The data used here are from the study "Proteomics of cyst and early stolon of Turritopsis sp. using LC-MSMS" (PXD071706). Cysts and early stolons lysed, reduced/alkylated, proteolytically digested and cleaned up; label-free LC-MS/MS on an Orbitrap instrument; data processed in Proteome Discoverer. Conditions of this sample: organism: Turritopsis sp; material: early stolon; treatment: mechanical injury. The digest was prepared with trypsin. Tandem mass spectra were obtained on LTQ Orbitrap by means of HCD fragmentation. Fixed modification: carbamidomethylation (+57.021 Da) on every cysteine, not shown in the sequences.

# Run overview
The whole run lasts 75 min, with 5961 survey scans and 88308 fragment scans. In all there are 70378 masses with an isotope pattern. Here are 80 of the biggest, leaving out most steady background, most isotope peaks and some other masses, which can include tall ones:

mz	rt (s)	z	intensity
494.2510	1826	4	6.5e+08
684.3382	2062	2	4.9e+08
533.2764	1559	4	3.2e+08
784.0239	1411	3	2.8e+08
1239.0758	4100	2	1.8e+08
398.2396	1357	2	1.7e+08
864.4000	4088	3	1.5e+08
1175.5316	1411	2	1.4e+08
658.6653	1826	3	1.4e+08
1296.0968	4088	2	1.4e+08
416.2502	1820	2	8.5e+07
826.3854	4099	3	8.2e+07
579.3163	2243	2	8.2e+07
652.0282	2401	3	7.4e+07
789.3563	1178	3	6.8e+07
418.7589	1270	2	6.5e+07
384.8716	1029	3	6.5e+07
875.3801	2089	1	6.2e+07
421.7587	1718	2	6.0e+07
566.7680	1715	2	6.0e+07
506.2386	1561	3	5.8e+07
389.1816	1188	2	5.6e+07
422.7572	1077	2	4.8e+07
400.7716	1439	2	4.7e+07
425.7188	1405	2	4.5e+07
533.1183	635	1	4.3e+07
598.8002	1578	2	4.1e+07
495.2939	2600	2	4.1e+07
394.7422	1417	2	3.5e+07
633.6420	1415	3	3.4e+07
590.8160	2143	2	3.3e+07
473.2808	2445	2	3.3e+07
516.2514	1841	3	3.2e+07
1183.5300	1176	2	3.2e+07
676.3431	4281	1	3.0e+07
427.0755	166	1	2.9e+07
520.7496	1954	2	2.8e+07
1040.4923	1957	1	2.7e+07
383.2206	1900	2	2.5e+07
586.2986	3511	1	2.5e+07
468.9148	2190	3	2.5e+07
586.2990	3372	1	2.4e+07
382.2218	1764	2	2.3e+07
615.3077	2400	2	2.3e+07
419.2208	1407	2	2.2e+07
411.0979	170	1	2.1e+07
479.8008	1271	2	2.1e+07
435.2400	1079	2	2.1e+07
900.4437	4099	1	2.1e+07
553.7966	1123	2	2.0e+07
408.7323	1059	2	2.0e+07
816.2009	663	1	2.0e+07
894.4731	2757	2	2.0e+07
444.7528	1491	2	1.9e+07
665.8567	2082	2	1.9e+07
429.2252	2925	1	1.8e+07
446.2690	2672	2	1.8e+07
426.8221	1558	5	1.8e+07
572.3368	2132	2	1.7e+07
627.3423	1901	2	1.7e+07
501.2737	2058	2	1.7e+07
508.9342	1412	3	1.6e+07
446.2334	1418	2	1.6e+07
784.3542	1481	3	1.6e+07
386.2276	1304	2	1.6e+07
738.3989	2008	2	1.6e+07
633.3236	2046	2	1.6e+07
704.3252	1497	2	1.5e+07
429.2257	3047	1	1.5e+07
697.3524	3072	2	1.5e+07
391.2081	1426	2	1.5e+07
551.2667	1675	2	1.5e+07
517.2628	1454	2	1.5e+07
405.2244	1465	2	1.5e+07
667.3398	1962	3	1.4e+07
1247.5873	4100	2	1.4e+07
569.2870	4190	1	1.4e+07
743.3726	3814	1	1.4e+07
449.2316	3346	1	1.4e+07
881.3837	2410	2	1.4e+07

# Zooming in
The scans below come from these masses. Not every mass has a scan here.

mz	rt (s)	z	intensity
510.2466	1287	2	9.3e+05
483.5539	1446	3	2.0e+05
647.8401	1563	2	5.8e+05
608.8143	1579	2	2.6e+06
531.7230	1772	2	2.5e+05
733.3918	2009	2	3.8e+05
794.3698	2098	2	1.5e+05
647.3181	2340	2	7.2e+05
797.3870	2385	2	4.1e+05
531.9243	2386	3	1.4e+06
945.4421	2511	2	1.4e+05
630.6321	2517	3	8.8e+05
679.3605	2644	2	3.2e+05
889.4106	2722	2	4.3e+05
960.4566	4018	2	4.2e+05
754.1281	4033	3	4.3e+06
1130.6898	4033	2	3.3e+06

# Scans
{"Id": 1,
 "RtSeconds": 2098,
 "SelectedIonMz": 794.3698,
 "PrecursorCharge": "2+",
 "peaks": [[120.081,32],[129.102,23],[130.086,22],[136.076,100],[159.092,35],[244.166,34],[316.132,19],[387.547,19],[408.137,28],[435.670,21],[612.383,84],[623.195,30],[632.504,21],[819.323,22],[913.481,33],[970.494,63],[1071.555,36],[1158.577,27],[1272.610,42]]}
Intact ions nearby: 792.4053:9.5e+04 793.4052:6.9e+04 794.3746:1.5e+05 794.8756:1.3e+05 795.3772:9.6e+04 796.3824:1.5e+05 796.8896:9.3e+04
What each peak is:
immonium W	159.092
b2	316.132
y5	612.383
y8	913.481
y9	970.494
y10	1071.555
y11	1158.577
y12	1272.610
Interpretation: WENSTGGEDPVQIR (very likely, 90%)

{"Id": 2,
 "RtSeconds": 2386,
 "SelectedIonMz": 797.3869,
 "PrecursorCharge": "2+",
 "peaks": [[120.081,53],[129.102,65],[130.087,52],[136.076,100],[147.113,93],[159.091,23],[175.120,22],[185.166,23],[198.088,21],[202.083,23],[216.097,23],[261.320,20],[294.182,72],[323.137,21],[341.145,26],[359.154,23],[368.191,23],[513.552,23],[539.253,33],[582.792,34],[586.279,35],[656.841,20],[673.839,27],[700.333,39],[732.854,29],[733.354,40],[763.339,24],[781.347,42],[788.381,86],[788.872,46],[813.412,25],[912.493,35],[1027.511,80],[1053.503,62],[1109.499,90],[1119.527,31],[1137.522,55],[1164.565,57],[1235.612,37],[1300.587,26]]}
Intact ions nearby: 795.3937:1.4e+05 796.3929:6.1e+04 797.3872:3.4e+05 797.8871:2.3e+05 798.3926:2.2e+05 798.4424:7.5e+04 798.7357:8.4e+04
What each peak is: no ion series assigned
Interpretation: not identified

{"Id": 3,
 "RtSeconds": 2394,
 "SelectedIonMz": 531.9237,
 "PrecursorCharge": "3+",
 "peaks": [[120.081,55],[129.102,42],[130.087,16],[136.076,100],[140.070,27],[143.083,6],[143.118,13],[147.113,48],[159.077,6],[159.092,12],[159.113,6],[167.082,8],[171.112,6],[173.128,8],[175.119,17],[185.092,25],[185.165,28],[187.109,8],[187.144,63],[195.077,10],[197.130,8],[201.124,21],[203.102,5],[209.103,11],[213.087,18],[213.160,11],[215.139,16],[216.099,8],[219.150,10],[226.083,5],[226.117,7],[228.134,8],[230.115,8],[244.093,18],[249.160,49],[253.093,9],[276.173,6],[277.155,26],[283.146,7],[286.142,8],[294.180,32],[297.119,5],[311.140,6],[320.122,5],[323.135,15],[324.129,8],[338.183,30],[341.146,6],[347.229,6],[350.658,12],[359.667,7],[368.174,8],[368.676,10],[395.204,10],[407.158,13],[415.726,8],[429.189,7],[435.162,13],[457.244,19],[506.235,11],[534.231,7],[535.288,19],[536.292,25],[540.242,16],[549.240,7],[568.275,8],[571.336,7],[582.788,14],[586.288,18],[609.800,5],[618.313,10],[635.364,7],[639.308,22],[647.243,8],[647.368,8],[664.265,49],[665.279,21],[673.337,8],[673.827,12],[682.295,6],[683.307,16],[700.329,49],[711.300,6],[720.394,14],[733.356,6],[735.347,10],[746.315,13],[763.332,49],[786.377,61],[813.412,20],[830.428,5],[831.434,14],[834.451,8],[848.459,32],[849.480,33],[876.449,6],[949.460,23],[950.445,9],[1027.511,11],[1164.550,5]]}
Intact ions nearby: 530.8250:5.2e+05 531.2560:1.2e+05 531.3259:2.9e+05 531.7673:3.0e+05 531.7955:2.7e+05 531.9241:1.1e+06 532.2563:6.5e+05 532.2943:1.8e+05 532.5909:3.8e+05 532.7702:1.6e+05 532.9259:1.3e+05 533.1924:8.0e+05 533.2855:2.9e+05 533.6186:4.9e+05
What each peak is: no ion series assigned
Interpretation: unassigned

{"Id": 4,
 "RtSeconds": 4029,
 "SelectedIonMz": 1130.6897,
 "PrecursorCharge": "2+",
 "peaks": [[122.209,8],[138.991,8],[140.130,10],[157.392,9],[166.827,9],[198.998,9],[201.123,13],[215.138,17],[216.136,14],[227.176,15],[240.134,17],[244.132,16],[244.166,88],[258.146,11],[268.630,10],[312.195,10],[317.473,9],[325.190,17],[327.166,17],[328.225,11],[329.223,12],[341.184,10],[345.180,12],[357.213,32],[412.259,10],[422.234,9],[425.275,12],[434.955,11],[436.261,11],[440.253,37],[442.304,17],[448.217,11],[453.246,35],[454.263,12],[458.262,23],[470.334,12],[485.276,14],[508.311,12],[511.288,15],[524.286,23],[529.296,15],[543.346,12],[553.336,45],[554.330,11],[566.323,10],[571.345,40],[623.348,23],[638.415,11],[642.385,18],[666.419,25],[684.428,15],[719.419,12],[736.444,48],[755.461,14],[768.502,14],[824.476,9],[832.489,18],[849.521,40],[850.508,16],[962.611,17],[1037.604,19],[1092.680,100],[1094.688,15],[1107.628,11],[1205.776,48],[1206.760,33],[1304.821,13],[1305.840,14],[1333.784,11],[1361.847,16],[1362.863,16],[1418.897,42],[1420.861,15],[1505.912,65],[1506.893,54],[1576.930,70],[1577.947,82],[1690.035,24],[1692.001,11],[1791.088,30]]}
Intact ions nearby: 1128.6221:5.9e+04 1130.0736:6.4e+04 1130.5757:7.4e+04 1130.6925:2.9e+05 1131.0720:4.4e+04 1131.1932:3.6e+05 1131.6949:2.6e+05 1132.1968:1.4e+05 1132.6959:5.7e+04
What each peak is:
internal LS	201.123
internal TI	215.138
b2	227.176
internal LSG-18	240.134
internal SGV	244.132
y2	244.166
internal LSG	258.146
internal LPN	325.190
internal SGVT	345.180
internal LSGV	357.213
internal IQAV	412.259
internal PNIQ	453.246
y4	470.334
internal PNIQA	524.286
b6-18	553.336
b6	571.345
b7-18	666.419
b7	684.428
b8	755.461
y7	768.502
b9-18	824.476
b12-18	1037.604
y10	1092.680
y11	1205.776
y12	1304.821
y13	1361.847
y14	1418.897
y15	1505.912
y16	1576.930
y17	1690.035
b18	1692.001
y18	1791.088
Interpretation: LLSGVTIASGGVLPNIQAVLLPK (near certain, 99%)

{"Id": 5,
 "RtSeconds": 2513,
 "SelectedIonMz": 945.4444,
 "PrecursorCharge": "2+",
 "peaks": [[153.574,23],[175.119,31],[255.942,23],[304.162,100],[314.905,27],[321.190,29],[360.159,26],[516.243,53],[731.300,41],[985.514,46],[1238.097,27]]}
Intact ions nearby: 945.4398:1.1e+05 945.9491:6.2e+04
What each peak is:
y1	175.119
y2	304.162
b3	360.159
y4	516.243
y8	985.514
Interpretation: MLDAEDMVNQVKPDER (very likely, 90%)

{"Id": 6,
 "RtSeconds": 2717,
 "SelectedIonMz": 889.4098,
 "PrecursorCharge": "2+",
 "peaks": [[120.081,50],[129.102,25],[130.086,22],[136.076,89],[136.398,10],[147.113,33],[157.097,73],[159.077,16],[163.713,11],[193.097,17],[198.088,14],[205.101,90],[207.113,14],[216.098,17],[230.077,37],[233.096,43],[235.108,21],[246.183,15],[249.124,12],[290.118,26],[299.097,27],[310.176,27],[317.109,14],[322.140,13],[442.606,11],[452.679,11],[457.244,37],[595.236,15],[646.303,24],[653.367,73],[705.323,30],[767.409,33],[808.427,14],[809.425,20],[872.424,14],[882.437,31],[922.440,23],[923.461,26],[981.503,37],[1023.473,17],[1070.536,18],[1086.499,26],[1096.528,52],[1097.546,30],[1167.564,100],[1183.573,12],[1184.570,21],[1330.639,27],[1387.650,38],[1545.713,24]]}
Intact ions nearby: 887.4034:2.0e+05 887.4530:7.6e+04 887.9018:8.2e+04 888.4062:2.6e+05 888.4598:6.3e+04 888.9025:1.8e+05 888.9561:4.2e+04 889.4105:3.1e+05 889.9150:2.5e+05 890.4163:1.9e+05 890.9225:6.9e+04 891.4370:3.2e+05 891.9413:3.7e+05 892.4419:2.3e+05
What each peak is:
immonium F	120.081
y1-18	129.102
y1-17	130.086
immonium Y	136.076
y1	147.113
internal GT	159.077
internal GTG-18	198.088
a2	205.101
internal YA-28	207.113
internal GTG	216.098
internal DN	230.077
b2	233.096
internal YA	235.108
b3	290.118
y2	310.176
internal TGY	322.140
y3	457.244
y5	653.367
y6	767.409
y7	882.437
y8	981.503
y9	1096.528
y10	1167.564
y11	1330.639
y12	1387.650
y14	1545.713
Interpretation: TMGTGYADVDNPVFYK (near certain, 99%)

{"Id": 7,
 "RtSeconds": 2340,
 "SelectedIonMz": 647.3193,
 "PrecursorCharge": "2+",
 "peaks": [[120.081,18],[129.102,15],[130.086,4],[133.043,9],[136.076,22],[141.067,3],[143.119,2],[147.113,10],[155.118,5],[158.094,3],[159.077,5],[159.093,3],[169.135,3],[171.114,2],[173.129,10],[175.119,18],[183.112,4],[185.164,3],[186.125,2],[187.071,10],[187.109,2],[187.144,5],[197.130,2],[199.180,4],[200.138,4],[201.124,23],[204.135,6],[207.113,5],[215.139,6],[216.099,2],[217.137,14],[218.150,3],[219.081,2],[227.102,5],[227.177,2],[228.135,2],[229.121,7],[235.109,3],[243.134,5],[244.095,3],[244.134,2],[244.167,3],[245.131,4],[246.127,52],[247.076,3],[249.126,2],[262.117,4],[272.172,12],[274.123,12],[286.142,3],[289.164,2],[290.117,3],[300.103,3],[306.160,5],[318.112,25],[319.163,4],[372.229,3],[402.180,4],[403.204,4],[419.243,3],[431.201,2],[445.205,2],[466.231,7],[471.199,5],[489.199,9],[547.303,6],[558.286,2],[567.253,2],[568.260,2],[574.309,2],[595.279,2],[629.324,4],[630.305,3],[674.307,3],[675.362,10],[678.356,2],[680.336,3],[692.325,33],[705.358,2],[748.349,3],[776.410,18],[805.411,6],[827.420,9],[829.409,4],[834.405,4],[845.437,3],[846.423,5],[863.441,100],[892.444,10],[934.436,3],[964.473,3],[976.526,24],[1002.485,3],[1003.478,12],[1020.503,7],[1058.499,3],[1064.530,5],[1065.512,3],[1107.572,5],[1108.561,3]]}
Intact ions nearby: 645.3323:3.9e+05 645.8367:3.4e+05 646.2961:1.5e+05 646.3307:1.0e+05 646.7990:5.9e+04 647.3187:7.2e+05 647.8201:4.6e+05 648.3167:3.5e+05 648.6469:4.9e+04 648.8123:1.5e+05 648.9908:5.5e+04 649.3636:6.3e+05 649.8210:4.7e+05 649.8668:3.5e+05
What each peak is:
y1-17	158.094
a2	159.077
y1	175.119
b2	187.071
a3	290.117
b3-18	300.103
y2	306.160
b3	318.112
a4	403.204
y3	419.243
b4	431.201
internal STQQ	445.205
y4	547.303
y5	675.362
y6	776.410
y7-18	845.437
y7-17	846.423
y7	863.441
y8	976.526
y9	1107.572
Interpretation: ADMISTQQLMR (near certain, 99%)

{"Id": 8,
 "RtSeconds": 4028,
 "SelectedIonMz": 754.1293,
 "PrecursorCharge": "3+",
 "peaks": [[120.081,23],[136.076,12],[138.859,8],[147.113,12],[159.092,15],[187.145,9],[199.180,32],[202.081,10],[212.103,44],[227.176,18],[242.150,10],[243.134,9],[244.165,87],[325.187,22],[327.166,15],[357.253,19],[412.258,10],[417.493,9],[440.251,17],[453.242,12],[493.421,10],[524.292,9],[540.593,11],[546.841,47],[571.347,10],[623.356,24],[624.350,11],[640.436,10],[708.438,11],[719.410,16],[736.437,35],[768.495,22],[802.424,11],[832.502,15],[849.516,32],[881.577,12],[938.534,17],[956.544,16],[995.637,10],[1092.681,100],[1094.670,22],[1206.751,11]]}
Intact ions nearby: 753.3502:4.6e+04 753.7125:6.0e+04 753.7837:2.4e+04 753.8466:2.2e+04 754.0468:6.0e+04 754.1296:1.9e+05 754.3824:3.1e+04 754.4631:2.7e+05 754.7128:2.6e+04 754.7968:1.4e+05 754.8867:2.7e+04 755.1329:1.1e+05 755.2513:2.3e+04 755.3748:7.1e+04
Same neutral mass as scan 4, in a different charge state and at about the same time. Shared peaks include scan 4's b2, b6, y2, y7 and y10.
What each peak is:
y1	147.113
a2	199.180
internal SGG	202.081
internal PN	212.103
b2	227.176
internal IQ	242.150
y2	244.165
internal LPN	325.187
y3	357.253
internal IQAV	412.258
y10^2+	546.841
b6	571.347
internal PNIQAV	623.356
y6	640.436
y7	768.495
y8	881.577
b11-18	938.534
b11	956.544
y9	995.637
y10	1092.681
Interpretation: LLSGVTIASGGVLPNIQAVLLPK (near certain, 99%)

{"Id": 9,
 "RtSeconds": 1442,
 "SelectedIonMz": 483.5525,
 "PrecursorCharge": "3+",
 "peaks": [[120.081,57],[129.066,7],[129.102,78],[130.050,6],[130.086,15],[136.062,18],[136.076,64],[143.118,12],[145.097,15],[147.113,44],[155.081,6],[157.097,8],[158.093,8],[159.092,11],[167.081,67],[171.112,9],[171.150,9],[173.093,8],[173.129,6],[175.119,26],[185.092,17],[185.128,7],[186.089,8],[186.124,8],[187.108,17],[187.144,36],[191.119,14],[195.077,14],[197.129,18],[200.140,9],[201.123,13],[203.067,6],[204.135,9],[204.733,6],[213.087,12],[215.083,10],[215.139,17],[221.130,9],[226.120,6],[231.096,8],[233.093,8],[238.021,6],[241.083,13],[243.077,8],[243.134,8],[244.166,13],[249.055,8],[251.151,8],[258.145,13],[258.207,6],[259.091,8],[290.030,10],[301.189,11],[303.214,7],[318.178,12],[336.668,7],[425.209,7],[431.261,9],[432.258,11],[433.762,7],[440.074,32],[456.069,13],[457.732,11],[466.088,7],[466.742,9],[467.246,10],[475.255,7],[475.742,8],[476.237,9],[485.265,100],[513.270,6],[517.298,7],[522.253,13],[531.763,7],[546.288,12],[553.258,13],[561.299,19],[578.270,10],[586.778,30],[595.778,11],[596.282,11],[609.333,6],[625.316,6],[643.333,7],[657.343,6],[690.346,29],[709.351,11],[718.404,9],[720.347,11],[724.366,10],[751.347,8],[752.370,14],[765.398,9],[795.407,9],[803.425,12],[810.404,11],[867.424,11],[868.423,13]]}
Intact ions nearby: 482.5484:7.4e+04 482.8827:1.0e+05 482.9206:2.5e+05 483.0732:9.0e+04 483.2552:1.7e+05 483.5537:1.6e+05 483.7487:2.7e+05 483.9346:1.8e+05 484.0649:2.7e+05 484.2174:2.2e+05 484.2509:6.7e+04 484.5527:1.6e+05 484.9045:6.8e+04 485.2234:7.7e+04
What each peak is:
y1-17	158.093
y1	175.119
a2	231.096
b2-18	241.083
b2	259.091
y2	303.214
y5-18^2+	336.668
y3	432.258
y7-18^2+	457.732
y7^2+	466.742
y7^2+ M+1	467.246
y8-18^2+	522.253
y4	561.299
y9-18^2+	586.778
y9^2+	595.778
y9^2+ M+1	596.282
y5	690.346
y6	803.425
Interpretation: EEEEELEEEKR (near certain, 99%)

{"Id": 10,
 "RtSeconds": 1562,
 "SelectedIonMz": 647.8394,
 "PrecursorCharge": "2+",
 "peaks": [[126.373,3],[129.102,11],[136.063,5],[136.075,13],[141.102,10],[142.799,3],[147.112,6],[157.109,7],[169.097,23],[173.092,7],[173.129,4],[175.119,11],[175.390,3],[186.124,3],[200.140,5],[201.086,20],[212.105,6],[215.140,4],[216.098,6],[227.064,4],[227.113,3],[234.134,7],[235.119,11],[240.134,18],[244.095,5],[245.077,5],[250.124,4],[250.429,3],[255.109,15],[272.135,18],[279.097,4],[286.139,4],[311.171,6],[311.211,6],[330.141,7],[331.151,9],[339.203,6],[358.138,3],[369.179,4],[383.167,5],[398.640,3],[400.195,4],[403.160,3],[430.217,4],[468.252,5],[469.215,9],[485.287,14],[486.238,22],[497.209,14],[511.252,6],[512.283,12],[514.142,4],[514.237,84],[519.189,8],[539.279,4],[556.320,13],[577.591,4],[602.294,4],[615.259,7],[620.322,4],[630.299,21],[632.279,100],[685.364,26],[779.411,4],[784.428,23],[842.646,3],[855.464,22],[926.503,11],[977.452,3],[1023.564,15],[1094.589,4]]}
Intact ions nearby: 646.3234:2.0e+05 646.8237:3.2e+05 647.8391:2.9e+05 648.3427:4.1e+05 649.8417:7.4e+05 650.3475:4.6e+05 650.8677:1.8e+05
What each peak is:
y1-18	157.109
a2	173.092
y1	175.119
b2	201.086
internal APA	240.134
internal APAA	311.171
internal PAAV	339.203
b4	369.179
y5-17	468.252
y5	485.287
b6	511.252
y11^2+	512.283
y12-17^2+	539.279
y6	556.320
y7	685.364
y8	784.428
y9	855.464
y10	926.503
y11	1023.564
y12	1094.589
Interpretation: AEAPAAVEAPAAAR (near certain, 99%)

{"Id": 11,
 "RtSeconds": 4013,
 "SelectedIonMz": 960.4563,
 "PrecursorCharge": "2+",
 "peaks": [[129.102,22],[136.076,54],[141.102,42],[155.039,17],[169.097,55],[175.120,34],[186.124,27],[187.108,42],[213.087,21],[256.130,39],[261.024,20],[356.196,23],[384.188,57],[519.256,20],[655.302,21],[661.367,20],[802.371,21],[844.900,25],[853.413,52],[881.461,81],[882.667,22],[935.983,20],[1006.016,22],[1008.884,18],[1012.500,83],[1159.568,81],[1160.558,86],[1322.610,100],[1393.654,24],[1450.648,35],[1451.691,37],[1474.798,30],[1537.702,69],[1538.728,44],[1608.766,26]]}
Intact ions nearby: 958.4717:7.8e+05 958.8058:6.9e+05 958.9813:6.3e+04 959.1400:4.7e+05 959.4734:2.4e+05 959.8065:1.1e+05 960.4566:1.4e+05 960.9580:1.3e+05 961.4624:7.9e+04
What each peak is:
immonium Y	136.076
internal PA-28	141.102
internal PA	169.097
y1	175.120
a2	187.108
internal PAS	256.130
internal PASGA	384.188
y5	661.367
y15-17^2+	844.900
y15^2+	853.413
y7	881.461
y8	1012.500
y9	1159.568
y11	1393.654
y13	1537.702
y14	1608.766
Interpretation: DVPASGAYFMGYEMLLR (near certain, 99%)

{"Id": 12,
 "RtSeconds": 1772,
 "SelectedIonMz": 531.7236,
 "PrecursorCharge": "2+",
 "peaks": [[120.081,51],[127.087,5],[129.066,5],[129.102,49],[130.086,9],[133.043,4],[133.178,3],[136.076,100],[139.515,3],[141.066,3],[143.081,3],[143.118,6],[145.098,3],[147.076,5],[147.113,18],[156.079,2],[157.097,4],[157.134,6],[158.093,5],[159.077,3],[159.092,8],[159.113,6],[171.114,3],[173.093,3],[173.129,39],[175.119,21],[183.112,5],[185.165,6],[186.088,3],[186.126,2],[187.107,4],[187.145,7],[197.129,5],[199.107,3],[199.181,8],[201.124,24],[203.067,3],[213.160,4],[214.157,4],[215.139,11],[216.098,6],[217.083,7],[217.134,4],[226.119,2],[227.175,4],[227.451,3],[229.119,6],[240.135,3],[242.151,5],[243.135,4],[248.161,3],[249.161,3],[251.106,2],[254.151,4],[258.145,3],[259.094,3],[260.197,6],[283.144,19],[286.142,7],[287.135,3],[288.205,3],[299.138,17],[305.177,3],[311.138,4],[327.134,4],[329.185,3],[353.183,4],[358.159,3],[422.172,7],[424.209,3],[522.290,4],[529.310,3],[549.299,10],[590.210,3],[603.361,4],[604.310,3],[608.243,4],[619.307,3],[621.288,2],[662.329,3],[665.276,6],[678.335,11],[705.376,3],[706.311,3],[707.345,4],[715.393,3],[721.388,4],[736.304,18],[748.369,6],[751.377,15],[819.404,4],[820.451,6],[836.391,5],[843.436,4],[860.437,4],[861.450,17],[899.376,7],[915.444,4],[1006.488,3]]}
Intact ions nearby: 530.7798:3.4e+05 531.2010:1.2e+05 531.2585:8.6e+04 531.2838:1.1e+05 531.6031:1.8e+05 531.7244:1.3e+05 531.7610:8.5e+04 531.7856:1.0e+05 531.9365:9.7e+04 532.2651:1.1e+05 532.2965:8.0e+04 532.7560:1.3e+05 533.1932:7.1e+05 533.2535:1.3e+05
What each peak is:
y1-18	129.102
y1-17	130.086
immonium C(cam)	133.043
immonium Y	136.076
y1	147.113
immonium W	159.092
a2	299.138
b2	327.134
y3	422.172
y4	608.243
y5	665.276
y6	736.304
y7	899.376
Interpretation: YYAGWCDK (near certain, 99%)

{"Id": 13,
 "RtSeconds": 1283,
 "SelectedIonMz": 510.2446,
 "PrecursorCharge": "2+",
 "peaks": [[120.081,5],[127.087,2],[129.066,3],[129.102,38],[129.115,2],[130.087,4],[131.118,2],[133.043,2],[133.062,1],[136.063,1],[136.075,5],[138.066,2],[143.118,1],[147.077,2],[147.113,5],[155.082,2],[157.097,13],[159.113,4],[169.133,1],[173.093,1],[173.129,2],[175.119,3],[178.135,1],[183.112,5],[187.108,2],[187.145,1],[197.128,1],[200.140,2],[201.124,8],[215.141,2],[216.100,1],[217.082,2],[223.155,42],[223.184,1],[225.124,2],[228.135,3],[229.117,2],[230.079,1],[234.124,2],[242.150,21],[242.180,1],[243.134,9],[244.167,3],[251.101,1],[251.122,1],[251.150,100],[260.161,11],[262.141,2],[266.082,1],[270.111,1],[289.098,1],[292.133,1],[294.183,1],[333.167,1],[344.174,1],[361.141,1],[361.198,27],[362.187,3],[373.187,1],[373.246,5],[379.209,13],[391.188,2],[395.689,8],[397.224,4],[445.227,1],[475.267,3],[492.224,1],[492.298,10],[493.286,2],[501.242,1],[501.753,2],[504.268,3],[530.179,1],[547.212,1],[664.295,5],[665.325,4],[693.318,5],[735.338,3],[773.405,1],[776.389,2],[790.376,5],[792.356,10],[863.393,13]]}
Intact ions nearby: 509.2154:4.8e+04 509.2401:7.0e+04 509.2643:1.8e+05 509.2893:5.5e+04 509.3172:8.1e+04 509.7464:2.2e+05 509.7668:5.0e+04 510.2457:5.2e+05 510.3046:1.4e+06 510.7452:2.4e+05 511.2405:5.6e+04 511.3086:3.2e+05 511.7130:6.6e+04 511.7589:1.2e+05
What each peak is:
a2	129.102
y1-17	130.087
immonium C(cam)	133.043
y1	147.113
b2	157.097
a3	200.140
b3	228.135
y2	262.141
internal GAC	289.098
y3	391.188
prec-18^2+	501.242
y4	504.268
y5	664.295
y6	735.338
y7	792.356
y8	863.393
Interpretation: GVAGACLEDK (near certain, 99%)

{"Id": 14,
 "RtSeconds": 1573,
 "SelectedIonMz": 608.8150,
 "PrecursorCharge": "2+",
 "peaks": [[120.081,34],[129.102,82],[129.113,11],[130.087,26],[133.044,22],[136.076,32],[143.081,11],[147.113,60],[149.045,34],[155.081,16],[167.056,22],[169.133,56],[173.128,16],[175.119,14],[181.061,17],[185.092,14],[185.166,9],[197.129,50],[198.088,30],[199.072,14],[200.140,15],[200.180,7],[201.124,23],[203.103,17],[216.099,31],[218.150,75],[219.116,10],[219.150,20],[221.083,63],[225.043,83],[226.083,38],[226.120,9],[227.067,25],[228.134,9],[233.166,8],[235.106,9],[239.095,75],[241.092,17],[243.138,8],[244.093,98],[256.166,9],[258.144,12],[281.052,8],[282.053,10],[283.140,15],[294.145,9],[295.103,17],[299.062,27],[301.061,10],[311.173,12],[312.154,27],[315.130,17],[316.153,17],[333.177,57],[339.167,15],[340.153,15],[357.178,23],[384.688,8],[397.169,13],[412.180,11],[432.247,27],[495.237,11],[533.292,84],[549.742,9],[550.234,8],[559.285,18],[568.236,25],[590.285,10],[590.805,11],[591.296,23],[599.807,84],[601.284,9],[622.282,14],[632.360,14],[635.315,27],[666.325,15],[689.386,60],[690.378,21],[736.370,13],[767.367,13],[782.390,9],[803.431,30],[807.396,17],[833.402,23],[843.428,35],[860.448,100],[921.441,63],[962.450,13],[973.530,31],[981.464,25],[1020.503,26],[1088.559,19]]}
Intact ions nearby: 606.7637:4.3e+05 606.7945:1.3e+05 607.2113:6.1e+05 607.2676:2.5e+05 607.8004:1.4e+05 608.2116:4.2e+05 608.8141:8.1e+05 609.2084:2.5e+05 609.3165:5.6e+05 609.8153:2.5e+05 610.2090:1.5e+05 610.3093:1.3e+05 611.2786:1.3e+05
What each peak is:
y1-18	129.102
y1-17	130.087
y1	147.113
y2-18	200.140
y2-17	201.124
a2	216.099
y2	218.150
b2-18	226.083
b2-17	227.067
b2	244.093
internal GVT	258.144
y3-17	316.153
y3	333.177
b3-18	339.167
b3-17	340.153
b3	357.178
b4-17	397.169
y4	432.247
y5	533.292
b6-17	568.236
prec-18^2+	599.807
y6	632.360
b7-18	666.325
y7	689.386
b8-18	767.367
y8	803.431
y9-17	843.428
y9	860.448
y10	973.530
b10-18	981.464
y11	1088.559
Interpretation: QDIGNGVTVDAK (near certain, 99%)

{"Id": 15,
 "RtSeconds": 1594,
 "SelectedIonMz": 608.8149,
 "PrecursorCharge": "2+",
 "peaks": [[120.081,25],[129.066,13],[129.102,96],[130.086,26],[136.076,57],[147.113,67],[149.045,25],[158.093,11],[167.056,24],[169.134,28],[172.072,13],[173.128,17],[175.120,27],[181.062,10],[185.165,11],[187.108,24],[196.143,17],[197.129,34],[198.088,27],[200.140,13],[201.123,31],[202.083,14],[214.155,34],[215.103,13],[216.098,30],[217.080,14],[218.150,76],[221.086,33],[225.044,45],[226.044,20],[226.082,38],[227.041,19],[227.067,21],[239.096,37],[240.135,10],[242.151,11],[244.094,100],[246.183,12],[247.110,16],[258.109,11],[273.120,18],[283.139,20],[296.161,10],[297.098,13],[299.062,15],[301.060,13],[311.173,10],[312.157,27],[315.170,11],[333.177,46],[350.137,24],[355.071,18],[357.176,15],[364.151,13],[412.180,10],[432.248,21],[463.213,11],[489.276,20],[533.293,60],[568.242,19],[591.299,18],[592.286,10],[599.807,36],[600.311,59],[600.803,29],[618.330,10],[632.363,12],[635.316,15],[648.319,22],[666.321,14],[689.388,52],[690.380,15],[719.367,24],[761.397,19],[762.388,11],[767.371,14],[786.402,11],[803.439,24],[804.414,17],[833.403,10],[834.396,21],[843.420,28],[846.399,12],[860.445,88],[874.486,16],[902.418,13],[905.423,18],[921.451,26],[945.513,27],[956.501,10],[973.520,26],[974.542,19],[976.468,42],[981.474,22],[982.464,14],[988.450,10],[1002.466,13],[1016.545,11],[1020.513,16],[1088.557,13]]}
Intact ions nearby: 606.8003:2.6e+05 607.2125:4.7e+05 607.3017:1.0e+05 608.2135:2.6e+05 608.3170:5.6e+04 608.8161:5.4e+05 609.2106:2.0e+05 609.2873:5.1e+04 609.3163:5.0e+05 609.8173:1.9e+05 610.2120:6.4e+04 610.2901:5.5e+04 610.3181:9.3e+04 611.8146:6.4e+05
The same precursor as scan 14 and at about the same time. Recurring here: scan 14's y4, y5, y6, y7, y8, y9, y10 and y11.
What each peak is:
y1-18	129.102
y1-17	130.086
y1	147.113
internal GN	172.072
internal VD-28	187.108
y2-18	200.140
y2-17	201.123
internal VD	215.103
a2	216.098
y2	218.150
b2-18	226.082
b2-17	227.067
b2	244.094
y3-18	315.170
y3	333.177
b3	357.176
y4	432.248
y5	533.293
b6-17	568.242
prec-18^2+	599.807
prec-17^2+	600.311
y6	632.363
b7-18	666.321
y7	689.388
b8-18	767.371
y8-17	786.402
y8	803.439
y9-17	843.420
y9	860.445
y10-17	956.501
y10	973.520
b10-18	981.474
b10-17	982.464
y11	1088.557
Interpretation: QDIGNGVTVDAK (near certain, 99%)

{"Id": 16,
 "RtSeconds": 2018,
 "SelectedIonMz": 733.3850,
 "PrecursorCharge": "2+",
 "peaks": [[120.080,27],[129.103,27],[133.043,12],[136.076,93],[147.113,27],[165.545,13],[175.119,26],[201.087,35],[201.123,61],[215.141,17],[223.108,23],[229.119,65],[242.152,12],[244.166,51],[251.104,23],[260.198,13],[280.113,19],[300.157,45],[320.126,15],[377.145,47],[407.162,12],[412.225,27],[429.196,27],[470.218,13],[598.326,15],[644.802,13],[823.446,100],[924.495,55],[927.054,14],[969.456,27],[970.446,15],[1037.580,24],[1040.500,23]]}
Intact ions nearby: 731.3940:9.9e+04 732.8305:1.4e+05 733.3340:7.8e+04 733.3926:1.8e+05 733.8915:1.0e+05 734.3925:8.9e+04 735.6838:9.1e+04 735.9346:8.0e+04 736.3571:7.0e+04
What each peak is:
y1-18	129.103
y1	147.113
internal AE	201.087
a2	201.123
internal IT	215.141
b2	229.119
b3	300.157
y4	412.225
b4	429.196
y6	598.326
y8	823.446
y9	924.495
y10	1037.580
Interpretation: DLAEITPQVSHAGK (near certain, 99%)

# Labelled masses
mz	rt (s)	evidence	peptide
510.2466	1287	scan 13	GVAGACLEDK
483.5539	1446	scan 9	EEEEELEEEKR
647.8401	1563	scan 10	AEAPAAVEAPAAAR
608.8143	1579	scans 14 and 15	QDIGNGVTVDAK
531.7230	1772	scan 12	YYAGWCDK
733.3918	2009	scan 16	DLAEITPQVSHAGK
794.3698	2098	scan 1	WENSTGGEDPVQIR
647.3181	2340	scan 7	ADMISTQQLMR
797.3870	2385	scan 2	unassigned
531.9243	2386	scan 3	unassigned
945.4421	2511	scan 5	MLDAEDMVNQVKPDER
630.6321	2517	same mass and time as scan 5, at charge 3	MLDAEDMVNQVKPDER
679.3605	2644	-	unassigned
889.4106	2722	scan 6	TMGTGYADVDNPVFYK
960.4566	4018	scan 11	DVPASGAYFMGYEMLLR
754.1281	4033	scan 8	LLSGVTIASGGVLPNIQAVLLPK
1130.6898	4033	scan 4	LLSGVTIASGGVLPNIQAVLLPK